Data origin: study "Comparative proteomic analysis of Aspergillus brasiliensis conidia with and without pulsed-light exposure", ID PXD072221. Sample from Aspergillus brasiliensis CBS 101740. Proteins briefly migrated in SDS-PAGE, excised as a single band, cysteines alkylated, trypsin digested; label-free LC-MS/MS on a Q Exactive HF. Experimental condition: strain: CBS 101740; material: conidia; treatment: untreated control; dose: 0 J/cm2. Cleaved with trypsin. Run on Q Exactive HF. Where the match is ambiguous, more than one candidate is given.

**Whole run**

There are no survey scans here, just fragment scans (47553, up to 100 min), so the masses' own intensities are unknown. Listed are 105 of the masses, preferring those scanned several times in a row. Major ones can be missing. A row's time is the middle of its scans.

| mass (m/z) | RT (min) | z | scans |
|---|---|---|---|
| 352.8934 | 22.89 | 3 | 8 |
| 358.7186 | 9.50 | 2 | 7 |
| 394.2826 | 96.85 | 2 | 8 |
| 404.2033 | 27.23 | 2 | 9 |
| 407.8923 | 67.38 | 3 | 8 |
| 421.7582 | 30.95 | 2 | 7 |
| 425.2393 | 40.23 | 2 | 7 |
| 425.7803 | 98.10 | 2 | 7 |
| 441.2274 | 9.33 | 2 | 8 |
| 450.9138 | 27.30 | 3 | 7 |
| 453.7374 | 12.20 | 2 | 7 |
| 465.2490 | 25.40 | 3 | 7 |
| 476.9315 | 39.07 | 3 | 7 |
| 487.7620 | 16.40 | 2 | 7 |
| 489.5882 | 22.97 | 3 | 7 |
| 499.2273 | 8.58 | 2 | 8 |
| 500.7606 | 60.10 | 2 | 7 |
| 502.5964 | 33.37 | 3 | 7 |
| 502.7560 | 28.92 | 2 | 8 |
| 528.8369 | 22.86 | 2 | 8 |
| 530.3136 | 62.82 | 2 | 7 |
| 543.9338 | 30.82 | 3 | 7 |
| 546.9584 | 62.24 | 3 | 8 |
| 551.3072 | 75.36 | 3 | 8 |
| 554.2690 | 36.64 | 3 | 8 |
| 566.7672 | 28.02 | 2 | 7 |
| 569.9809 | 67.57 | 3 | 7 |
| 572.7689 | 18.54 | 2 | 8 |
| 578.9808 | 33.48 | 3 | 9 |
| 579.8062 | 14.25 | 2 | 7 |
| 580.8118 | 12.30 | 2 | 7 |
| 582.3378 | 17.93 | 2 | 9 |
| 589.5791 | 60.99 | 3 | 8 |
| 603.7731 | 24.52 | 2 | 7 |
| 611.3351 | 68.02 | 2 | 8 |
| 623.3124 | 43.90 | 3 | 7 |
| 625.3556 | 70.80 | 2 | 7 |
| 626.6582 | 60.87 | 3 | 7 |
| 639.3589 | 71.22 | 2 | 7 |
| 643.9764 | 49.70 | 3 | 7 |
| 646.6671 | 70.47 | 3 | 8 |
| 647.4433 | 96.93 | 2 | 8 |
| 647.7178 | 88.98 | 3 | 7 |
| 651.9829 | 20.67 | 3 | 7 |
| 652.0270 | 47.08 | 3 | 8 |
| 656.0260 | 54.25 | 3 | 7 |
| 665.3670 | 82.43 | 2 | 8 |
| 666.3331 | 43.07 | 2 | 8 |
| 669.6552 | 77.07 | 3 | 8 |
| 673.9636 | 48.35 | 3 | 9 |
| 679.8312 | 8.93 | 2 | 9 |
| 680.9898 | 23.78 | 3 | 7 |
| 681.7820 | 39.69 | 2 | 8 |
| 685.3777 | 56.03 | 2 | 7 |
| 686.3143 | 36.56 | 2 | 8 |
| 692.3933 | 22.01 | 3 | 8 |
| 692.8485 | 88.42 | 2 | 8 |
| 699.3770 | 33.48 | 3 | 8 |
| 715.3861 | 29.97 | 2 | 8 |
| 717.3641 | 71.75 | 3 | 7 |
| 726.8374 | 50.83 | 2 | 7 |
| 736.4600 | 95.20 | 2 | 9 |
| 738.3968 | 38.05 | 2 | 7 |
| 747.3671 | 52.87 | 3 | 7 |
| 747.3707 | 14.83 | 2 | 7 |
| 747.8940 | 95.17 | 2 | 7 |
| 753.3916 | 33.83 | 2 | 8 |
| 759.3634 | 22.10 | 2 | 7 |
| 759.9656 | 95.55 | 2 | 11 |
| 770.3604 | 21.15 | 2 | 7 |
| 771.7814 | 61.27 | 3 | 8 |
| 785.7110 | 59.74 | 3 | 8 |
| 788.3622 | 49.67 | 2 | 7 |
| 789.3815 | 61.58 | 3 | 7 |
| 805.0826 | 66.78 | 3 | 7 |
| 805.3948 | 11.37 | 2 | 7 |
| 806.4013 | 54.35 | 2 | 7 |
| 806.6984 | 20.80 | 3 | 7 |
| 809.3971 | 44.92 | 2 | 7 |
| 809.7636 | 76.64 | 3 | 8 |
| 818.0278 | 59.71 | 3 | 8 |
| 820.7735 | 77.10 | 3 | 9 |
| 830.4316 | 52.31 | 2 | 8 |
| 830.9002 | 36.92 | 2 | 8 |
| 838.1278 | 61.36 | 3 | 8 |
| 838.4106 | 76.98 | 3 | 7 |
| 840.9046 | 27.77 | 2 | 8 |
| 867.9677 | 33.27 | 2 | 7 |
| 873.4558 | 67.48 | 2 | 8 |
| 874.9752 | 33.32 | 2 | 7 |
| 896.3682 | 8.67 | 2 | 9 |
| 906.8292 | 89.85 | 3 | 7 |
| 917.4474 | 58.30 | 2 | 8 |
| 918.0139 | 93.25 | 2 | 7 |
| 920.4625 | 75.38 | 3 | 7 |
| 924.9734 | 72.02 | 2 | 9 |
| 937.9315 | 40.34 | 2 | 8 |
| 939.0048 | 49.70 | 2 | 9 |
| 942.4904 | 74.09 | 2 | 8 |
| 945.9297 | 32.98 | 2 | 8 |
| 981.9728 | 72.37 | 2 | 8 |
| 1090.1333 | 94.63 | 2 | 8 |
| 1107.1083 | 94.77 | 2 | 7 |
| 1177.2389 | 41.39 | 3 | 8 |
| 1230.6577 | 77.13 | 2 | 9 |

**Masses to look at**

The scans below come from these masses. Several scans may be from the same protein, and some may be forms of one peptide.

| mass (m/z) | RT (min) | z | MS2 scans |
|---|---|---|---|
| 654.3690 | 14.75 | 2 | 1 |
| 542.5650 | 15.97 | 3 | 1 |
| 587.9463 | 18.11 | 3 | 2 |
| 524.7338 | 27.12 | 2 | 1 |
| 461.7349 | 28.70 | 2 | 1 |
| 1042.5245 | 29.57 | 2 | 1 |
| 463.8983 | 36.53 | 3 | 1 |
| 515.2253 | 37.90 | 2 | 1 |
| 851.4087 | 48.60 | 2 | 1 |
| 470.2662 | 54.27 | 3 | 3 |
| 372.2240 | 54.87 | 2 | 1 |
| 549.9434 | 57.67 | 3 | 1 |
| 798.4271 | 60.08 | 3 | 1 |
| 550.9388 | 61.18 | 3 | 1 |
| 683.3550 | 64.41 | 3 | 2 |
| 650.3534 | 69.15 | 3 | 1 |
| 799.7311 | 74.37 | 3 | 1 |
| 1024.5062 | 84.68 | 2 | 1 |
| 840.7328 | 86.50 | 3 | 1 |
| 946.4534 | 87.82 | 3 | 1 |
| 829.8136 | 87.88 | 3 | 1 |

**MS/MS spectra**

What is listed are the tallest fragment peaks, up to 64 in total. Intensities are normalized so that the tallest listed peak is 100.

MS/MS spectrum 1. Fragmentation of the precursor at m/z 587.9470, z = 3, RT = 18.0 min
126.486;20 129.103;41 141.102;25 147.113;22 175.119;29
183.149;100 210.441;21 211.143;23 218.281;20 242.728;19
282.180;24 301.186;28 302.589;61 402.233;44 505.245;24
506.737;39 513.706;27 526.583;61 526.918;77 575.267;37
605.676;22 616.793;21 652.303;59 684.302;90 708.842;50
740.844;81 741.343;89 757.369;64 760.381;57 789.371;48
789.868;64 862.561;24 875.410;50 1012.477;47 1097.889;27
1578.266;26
ID: (+42.01)-AAPLAM(+15.99)HHDGATETGPK (confident, 99%)
From: Spermatogenesis-associated protein 20-like TRX domain-containing protein (ASPBRDRAFT_194611, A0A1L9UPU2)
Labelled peaks: {"y13^2": 684.30, "y14^2 13C": 741.34, "y14^2": 740.84, "y15^3 13C": 526.92, "y15-64^2": 757.37, "y15^2 13C": 789.87, "y15^3": 526.58, "y13-64^2": 652.30, "y8": 760.38, "y9": 875.41, "y14-64^2": 708.84, "y15^2": 789.37, "y4": 402.23, "y1-18": 129.10, "y10^2": 506.74, "y11^2": 575.27, "y3": 301.19, "internal APL": 282.18, "y1": 147.11}

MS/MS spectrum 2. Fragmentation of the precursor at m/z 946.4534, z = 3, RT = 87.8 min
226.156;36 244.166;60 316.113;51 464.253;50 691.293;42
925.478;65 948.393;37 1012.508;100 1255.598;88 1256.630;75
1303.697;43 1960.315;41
ID: AEDLIDFFPNGSYIGWSGFTGVGYPK (possible, 60%)
From: Acetyl-CoA hydrolase (ASPBRDRAFT_125523, A0A1L9UJ45), if the peptide is right
Labelled peaks: {"y10": 1012.51, "y12": 1255.60, "y9": 925.48, "y2": 244.17, "b3": 316.11, "y4": 464.25, "y2-18": 226.16}

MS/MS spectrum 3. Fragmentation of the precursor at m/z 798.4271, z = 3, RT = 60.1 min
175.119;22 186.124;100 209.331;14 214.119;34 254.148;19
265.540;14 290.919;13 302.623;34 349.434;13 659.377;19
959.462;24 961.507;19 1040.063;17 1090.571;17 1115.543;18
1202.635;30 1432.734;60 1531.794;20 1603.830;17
ID: NVTGVFATAVTEGSIQASEGGIRK selected as M+1 (probable, 90%)
From: Spermatogenesis-associated protein 20-like TRX domain-containing protein (ASPBRDRAFT_194611, A0A1L9UPU2)
Labelled peaks: {"a2": 186.12, "y14": 1432.73, "b2": 214.12, "y12": 1202.64, "y15": 1531.79, "y19^2": 961.51, "y6": 659.38}

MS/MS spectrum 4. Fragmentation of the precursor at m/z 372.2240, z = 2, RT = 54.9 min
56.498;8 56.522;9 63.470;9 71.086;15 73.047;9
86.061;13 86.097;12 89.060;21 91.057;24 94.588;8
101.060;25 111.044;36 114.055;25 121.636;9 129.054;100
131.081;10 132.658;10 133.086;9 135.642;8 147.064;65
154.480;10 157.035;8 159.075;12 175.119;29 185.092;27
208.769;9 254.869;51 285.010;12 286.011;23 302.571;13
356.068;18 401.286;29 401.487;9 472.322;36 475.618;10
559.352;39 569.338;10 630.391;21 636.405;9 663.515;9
ID: (+42.01)-AASALLR (confident, 99%)
From: Acetyl-CoA hydrolase (ASPBRDRAFT_125523, A0A1L9UJ45)
Labelled peaks: {"y5": 559.35, "y4": 472.32, "y3": 401.29, "y1": 175.12, "b2": 185.09, "b1": 114.06, "y6": 630.39, "a1": 86.06, "immonium L/I": 86.10}

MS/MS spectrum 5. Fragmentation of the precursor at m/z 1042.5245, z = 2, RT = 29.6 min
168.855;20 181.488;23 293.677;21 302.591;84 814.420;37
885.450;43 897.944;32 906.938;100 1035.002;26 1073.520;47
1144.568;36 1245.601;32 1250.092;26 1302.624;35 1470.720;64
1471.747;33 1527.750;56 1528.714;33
ID: ASLPTSGPAGTASTASGPQQAAR (probable, 90%)
From: Uncharacterized protein (ASPBRDRAFT_31896, A0A1L9UED0)
Labelled peaks: {"y20^2": 906.94, "y16": 1470.72, "y17": 1527.75, "y11": 1073.52, "y9": 885.45, "y8": 814.42, "y12": 1144.57, "y14": 1302.62, "y20-18^2": 897.94, "y13": 1245.60}

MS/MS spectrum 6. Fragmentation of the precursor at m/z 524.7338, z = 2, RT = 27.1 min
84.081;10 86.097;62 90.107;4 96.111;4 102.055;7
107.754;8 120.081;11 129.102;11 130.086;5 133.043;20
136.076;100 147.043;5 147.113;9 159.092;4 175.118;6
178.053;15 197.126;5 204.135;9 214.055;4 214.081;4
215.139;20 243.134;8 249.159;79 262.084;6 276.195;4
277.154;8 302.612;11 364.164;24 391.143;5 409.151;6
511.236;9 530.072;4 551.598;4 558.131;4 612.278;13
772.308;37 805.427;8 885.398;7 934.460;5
ID: YIC(+57.02)TFC(+57.02)GK (confident, 99%)
From: Ribosomal protein L37ae (ASPBRDRAFT_200346, A0A1L9U682)
Labelled peaks: {"immonium Y": 136.08, "a2": 249.16, "immonium L/I": 86.10, "y6": 772.31, "y3": 364.16, "immonium C(cam)": 133.04, "y5": 612.28, "y1-18": 129.10, "immonium F": 120.08, "immonium K-17": 84.08, "y4": 511.24, "y1": 147.11, "y2": 204.14, "b2": 277.15, "y7": 885.40, "internal C(+57.02)T": 262.08, "internal C(+57.02)TF": 409.15, "y1-17": 130.09, "internal C(+57.02)TF-18": 391.14}

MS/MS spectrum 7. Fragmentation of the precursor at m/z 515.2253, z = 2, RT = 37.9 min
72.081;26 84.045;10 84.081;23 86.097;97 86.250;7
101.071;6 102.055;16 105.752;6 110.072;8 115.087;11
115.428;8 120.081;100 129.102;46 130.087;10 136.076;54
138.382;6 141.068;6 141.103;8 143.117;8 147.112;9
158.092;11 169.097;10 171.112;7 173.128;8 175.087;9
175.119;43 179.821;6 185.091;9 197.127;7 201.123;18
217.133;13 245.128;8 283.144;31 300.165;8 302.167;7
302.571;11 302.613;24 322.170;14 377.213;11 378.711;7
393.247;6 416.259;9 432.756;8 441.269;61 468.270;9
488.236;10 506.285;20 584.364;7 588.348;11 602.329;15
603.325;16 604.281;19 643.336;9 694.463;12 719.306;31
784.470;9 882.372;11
ID: FYDNWER (likely, 80%)
From: Acetyl-CoA hydrolase (ASPBRDRAFT_125523, A0A1L9UJ45), if the peptide is right
Labelled peaks: {"immonium F": 120.08, "immonium Y": 136.08, "y1": 175.12, "a2": 283.14, "y5": 719.31, "y4": 604.28, "immonium E": 102.06, "y1-17": 158.09, "y6": 882.37, "immonium E-18": 84.05}

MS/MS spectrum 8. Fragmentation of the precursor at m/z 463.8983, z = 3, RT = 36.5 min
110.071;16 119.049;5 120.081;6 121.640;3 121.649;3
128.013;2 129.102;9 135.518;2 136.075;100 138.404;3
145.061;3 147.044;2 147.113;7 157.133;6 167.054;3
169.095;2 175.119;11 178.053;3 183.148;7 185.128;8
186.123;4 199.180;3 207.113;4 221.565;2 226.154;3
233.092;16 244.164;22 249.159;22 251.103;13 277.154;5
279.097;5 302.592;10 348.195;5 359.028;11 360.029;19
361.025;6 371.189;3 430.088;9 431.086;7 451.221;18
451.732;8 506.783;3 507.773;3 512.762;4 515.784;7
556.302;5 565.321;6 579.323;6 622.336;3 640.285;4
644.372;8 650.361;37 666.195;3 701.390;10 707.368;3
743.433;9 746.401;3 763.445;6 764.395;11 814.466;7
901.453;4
ID: YDPLHGGFSTAPK (confident, 99%)
From: Spermatogenesis-associated protein 20-like TRX domain-containing protein (ASPBRDRAFT_194611, A0A1L9UPU2)
Labelled peaks: {"immonium Y": 136.08, "y6": 650.36, "y2": 244.16, "y9^2": 451.22, "immonium H": 110.07, "a2": 251.10, "y8": 764.40, "y1-18": 129.10, "y1": 147.11, "immonium F": 120.08, "y11^2": 556.30, "b2": 279.10, "y9": 901.45, "y10^2": 507.77, "y2-18": 226.15, "y7": 707.37, "internal AP": 169.10}

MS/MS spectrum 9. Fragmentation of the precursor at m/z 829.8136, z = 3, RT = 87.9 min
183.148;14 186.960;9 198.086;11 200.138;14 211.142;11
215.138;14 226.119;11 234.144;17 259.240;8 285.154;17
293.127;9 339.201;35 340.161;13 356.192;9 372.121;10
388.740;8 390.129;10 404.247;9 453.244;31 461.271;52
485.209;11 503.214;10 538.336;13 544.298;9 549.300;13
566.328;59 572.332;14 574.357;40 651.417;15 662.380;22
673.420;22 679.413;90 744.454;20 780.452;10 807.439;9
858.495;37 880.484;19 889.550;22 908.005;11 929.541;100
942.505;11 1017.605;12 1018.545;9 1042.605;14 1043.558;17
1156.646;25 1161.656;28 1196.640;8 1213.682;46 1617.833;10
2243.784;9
ID: LPQNLLPIQSGIGNIANAVIGGLSK (confident, 99%)
From: Acetyl-CoA hydrolase (ASPBRDRAFT_125523, A0A1L9UJ45)
Labelled peaks: {"y10": 929.54, "b6": 679.41, "b5": 566.33, "y5": 461.27, "y13": 1213.68, "y6": 574.36, "y9": 858.50, "b3": 339.20, "b4": 453.24, "b11": 1161.66, "y12": 1156.65, "b8": 889.55, "y7": 673.42, "b6-17": 662.38, "y8": 744.45, "y2": 234.14, "internal IGN": 285.15, "a6": 651.42, "a2": 183.15, "internal PQN": 340.16, "b5-17": 549.30, "a5": 538.34, "b9": 1017.61, "internal PQ": 226.12, "b2": 211.14, "internal QNL": 356.19, "y4": 404.25, "y13-17": 1196.64}

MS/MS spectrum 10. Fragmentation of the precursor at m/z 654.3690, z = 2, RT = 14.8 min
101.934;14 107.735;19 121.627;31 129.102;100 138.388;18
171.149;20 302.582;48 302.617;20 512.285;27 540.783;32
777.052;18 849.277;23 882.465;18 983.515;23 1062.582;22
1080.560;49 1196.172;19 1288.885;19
ID: KVPTALADHVEK (probable, 90%)
From: Acetyl-CoA hydrolase (ASPBRDRAFT_125523, A0A1L9UJ45)
Labelled peaks: {"y1-18": 129.10, "y10": 1080.56, "y10^2": 540.78, "y4": 512.29, "y9": 983.52, "y8": 882.47}

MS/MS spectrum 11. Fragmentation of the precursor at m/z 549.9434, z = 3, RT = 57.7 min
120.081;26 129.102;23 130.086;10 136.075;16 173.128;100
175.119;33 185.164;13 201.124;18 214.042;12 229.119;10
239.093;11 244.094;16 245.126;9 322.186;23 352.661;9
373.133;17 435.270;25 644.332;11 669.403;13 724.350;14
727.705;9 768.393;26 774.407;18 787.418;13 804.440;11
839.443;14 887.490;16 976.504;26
ID: TVDQEVHAAFVEFR (probable, 90%)
From: Uncharacterized protein (ASPBRDRAFT_31896, A0A1L9UED0)
Labelled peaks: {"a2": 173.13, "y1": 175.12, "y6": 768.39, "immonium F": 120.08, "y8": 976.50, "y2": 322.19, "b2": 201.12, "internal DQE": 373.13, "internal DQ": 244.09, "y7": 839.44, "y12^2": 724.35, "internal EV": 229.12}

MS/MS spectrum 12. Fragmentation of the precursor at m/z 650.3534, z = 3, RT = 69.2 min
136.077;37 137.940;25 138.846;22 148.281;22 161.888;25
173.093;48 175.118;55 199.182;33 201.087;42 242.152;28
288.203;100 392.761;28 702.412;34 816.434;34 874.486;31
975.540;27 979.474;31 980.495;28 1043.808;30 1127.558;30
ID: AEAGLAVSTATTTASLVDIR selected as M+2 (probable, 90%)
From: Spermatogenesis-associated protein 20-like TRX domain-containing protein (ASPBRDRAFT_194611, A0A1L9UPU2)
Labelled peaks: {"y2": 288.20, "y1": 175.12, "a2": 173.09, "b2": 201.09, "y6": 702.41, "y8": 874.49, "internal AGL": 242.15, "y9": 975.54}

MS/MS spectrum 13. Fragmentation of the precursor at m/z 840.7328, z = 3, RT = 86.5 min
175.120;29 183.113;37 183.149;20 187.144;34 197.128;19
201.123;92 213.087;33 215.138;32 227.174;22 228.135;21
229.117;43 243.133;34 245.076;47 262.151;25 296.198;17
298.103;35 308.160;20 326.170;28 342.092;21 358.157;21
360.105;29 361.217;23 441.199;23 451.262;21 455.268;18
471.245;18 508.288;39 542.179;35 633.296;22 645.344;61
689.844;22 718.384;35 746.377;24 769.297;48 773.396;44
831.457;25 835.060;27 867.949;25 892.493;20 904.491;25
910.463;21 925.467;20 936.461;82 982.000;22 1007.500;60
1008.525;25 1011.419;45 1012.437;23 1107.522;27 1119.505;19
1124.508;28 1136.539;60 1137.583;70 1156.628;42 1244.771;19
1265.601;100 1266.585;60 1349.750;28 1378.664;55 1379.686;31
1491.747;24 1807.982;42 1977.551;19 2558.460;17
ID: QADEDLDLELLEEAYQHFVSR (confident, 99%)
From: Spermatogenesis-associated protein 20-like TRX domain-containing protein (ASPBRDRAFT_194611, A0A1L9UPU2)
Labelled peaks: {"y10": 1265.60, "internal DL-28": 201.12, "y7": 936.46, "y5": 645.34, "y9": 1136.54, "y8": 1007.50, "y11": 1378.66, "b7-18": 769.30, "internal DE": 245.08, "b9-18": 1011.42, "y6": 773.40, "internal DL": 229.12, "y4": 508.29, "b5-17": 542.18, "b3-17": 298.10, "internal LE": 243.13, "internal LE-28": 215.14, "y1": 175.12, "internal DED": 360.11, "b10-18": 1124.51, "precursor-17^3": 835.06, "y2": 262.15, "y12": 1491.75, "y12^2": 746.38, "y3": 361.22, "internal LL": 227.17, "y10^2": 633.30, "y11^2": 689.84, "internal EDL": 358.16, "internal DED-18": 342.09, "y9-17": 1119.51, "internal LDLE": 471.25}

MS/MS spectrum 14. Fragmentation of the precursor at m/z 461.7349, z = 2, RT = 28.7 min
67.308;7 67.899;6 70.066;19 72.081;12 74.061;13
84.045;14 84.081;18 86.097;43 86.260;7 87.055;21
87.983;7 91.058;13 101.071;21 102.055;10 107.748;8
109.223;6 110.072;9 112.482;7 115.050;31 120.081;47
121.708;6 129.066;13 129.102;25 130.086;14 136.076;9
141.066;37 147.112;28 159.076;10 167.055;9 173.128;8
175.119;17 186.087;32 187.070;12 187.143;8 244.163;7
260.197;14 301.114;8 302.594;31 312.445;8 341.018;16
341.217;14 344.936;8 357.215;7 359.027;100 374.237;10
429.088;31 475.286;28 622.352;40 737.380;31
ID: GGADFTNLK (confident, 99%)
From: Acetyl-CoA hydrolase (ASPBRDRAFT_125523, A0A1L9UJ45)
Labelled peaks: {"immonium F": 120.08, "immonium L/I": 86.10, "y5": 622.35, "b3": 186.09, "y6": 737.38, "b2": 115.05, "y1": 147.11, "y4": 475.29, "y1-18": 129.10, "a2": 87.06, "immonium K-17": 84.08, "y2": 260.20, "y1-17": 130.09, "immonium T": 74.06, "y3": 374.24, "b4": 301.11, "y3-17": 357.22}

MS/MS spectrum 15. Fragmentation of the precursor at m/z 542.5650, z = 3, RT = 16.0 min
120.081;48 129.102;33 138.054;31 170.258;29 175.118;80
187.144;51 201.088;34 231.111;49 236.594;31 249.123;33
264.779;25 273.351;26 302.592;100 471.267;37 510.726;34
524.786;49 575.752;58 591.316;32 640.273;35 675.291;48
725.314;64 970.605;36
ID: EFAEEGTHSYQGDR (likely, 80%)
From: Spermatogenesis-associated protein 20-like TRX domain-containing protein (ASPBRDRAFT_194611, A0A1L9UPU2), if the peptide is right
Labelled peaks: {"y1": 175.12, "y6": 725.31, "y12^2": 675.29, "immonium F": 120.08, "b11^2": 640.27, "y9^2": 510.73, "a2": 249.12}

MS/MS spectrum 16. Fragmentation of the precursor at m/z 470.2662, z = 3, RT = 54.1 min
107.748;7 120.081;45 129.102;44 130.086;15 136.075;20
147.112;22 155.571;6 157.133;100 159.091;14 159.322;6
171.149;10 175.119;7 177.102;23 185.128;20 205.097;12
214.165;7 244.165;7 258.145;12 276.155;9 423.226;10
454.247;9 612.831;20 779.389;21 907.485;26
ID: AIGFIKENLFEK (confident, 99%)
From: Spermatogenesis-associated protein 20-like TRX domain-containing protein (ASPBRDRAFT_194611, A0A1L9UPU2)
Labelled peaks: {"a2": 157.13, "immonium F": 120.08, "y1-18": 129.10, "y7": 907.49, "internal GF-28": 177.10, "y1": 147.11, "y6": 779.39, "b2": 185.13, "y10^2": 612.83, "y1-17": 130.09, "internal GF": 205.10, "y2-18": 258.15, "y3": 423.23, "y2": 276.16, "y7^2": 454.25}

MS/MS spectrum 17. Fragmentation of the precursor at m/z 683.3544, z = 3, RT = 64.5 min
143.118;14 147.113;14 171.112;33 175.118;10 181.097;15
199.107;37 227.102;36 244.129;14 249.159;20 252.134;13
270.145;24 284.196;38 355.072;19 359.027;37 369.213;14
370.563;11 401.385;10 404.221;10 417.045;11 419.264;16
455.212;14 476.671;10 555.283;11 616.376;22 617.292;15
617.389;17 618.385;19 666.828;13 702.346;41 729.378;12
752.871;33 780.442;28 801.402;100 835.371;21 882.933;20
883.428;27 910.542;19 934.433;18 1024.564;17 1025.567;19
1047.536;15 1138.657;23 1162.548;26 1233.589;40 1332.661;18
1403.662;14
ID: LGIYPTAVADIVGRDEC(+57.02)AK (confident, 99%)
From: Spermatogenesis-associated protein 20-like TRX domain-containing protein (ASPBRDRAFT_194611, A0A1L9UPU2)
Labelled peaks: {"y15^2": 801.40, "y13^2": 702.35, "y11": 1233.59, "b3": 284.20, "internal PT": 199.11, "b2": 171.11, "y14^2": 752.87, "y16^2 13C": 883.43, "y10": 1162.55, "internal PTA": 270.15, "y7": 835.37, "y16^2": 882.93, "y8": 934.43, "y12": 1332.66, "y11^2": 617.29, "y9": 1047.54, "internal PT-18": 181.10, "a2": 143.12, "internal PTAV": 369.21, "y1": 147.11, "y12^2": 666.83, "internal PTA-18": 252.13}

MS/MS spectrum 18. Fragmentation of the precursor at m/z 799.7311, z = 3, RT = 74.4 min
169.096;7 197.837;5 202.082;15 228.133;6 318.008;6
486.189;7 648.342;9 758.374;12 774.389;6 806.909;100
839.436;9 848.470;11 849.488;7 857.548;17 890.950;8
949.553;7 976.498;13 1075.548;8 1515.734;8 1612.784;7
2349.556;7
ID: NSTSNLPAPPLDDVHAAFVEFR (probable, 90%)
From: Uncharacterized protein (ASPBRDRAFT_31896, A0A1L9UED0)
Labelled peaks: {"y14^2": 806.91, "b2": 202.08, "y8": 976.50, "y13^2": 758.37, "y7": 839.44, "y9": 1075.55, "y13": 1515.73, "y16^2": 890.95, "y14": 1612.78, "internal PA": 169.10, "b5-18": 486.19, "internal NL": 228.13}

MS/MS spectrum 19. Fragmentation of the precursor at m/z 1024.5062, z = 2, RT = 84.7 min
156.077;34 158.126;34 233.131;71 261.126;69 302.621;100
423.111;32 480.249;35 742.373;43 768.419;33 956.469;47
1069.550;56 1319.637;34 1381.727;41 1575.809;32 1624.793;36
ID: M(+15.99)LYDQAQLLDVYVDAFK (probable, 90%)
From: Spermatogenesis-associated protein 20-like TRX domain-containing protein (ASPBRDRAFT_194611, A0A1L9UPU2)
Labelled peaks: {"a2": 233.13, "b2": 261.13, "y9": 1069.55, "y8": 956.47, "y6": 742.37, "y12": 1381.73, "y4": 480.25}

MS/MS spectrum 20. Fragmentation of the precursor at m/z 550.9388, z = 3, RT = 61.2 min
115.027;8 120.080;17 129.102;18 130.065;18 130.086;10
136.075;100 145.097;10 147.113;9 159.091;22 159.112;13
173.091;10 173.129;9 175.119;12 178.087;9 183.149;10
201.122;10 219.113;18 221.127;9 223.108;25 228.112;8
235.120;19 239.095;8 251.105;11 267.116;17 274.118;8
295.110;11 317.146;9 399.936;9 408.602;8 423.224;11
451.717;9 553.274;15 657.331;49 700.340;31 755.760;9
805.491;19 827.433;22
ID: YSVTADWGLPHFEK selected as M+1 (likely, 80%)
From: Spermatogenesis-associated protein 20-like TRX domain-containing protein (ASPBRDRAFT_194611, A0A1L9UPU2), if the peptide is right
Labelled peaks: {"immonium Y": 136.08, "y5": 657.33, "y12^2": 700.34, "a2": 223.11, "immonium W": 159.09, "y7": 827.43, "internal PH": 235.12, "y1-18": 129.10, "immonium F": 120.08, "y3": 423.22, "b2": 251.11, "internal TA": 173.09, "internal TA-28": 145.10, "y1-17": 130.09, "internal VT": 201.12, "y1": 147.11, "internal VT-28": 173.13}

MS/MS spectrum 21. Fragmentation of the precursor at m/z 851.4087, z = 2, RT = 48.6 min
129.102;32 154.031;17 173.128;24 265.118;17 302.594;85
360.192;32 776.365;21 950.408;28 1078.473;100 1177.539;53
ID: YTLFVGASSGAETENR (probable, 90%)
From: Acetyl-CoA hydrolase (ASPBRDRAFT_125523, A0A1L9UJ45)
Labelled peaks: {"y11": 1078.47, "y12": 1177.54, "b3-18": 360.19, "y9": 950.41, "b2": 265.12}

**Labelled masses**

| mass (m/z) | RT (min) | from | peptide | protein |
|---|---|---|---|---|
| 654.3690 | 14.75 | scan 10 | KVPTALADHVEK | Acetyl-CoA hydrolase (A0A1L9UJ45) |
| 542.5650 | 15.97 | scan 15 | EFAEEGTHSYQGDR (uncertain) | Spermatogenesis-associated protein 20-like TRX domain-containing protein (A0A1L9UPU2), if the peptide is right |
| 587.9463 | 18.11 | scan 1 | (+42.01)-AAPLAM(+15.99)HHDGATETGPK | Spermatogenesis-associated protein 20-like TRX domain-containing protein (A0A1L9UPU2) |
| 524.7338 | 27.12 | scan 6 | YIC(+57.02)TFC(+57.02)GK | Ribosomal protein L37ae (A0A1L9U682) |
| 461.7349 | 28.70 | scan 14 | GGADFTNLK | Acetyl-CoA hydrolase (A0A1L9UJ45) |
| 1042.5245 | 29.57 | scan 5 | ASLPTSGPAGTASTASGPQQAAR | Uncharacterized protein (A0A1L9UED0) |
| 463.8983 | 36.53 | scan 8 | YDPLHGGFSTAPK | Spermatogenesis-associated protein 20-like TRX domain-containing protein (A0A1L9UPU2) |
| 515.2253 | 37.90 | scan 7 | FYDNWER (uncertain) | Acetyl-CoA hydrolase (A0A1L9UJ45), if the peptide is right |
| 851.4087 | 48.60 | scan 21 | YTLFVGASSGAETENR | Acetyl-CoA hydrolase (A0A1L9UJ45) |
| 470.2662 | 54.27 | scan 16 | AIGFIKENLFEK | Spermatogenesis-associated protein 20-like TRX domain-containing protein (A0A1L9UPU2) |
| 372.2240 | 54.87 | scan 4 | (+42.01)-AASALLR | Acetyl-CoA hydrolase (A0A1L9UJ45) |
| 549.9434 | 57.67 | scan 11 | TVDQEVHAAFVEFR | Uncharacterized protein (A0A1L9UED0) |
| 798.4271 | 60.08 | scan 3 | NVTGVFATAVTEGSIQASEGGIRK selected as M+1 | Spermatogenesis-associated protein 20-like TRX domain-containing protein (A0A1L9UPU2) |
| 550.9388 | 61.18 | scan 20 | YSVTADWGLPHFEK selected as M+1 (uncertain) | Spermatogenesis-associated protein 20-like TRX domain-containing protein (A0A1L9UPU2), if the peptide is right |
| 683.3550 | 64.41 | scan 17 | LGIYPTAVADIVGRDEC(+57.02)AK | Spermatogenesis-associated protein 20-like TRX domain-containing protein (A0A1L9UPU2) |
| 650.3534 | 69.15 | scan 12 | AEAGLAVSTATTTASLVDIR selected as M+2 | Spermatogenesis-associated protein 20-like TRX domain-containing protein (A0A1L9UPU2) |
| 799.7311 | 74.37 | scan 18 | NSTSNLPAPPLDDVHAAFVEFR | Uncharacterized protein (A0A1L9UED0) |
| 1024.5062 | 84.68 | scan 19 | M(+15.99)LYDQAQLLDVYVDAFK | Spermatogenesis-associated protein 20-like TRX domain-containing protein (A0A1L9UPU2) |
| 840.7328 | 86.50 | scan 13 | QADEDLDLELLEEAYQHFVSR | Spermatogenesis-associated protein 20-like TRX domain-containing protein (A0A1L9UPU2) |
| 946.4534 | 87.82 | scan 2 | AEDLIDFFPNGSYIGWSGFTGVGYPK (uncertain) | Acetyl-CoA hydrolase (A0A1L9UJ45), if the peptide is right |
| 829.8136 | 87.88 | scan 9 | LPQNLLPIQSGIGNIANAVIGGLSK | Acetyl-CoA hydrolase (A0A1L9UJ45) |

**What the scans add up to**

- Scans 1, 3, 8, 12, 13, 16, 17 and 19: 8 peptides of Spermatogenesis-associated protein 20-like TRX domain-containing protein (ASPBRDRAFT_194611, A0A1L9UPU2). These scans cover residues 2-18, 202-235, 248-266, 308-324, 509-520, 676-699 and 716-735 of its 784 residues. Scans 15 and 20 may belong here too.
- Scans 4, 9, 10, 14 and 21: 5 peptides of Acetyl-CoA hydrolase (ASPBRDRAFT_125523, A0A1L9UJ45). These scans cover residues 2-8, 49-60, 69-84 and 267-300 of its 525 residues. Scans 2 and 7 may belong here too.
- Scans 5, 11 and 18: 3 peptides of Uncharacterized protein (ASPBRDRAFT_31896, A0A1L9UED0). These scans cover residues 4-17, 130-152 and 161-182 of its 424 residues.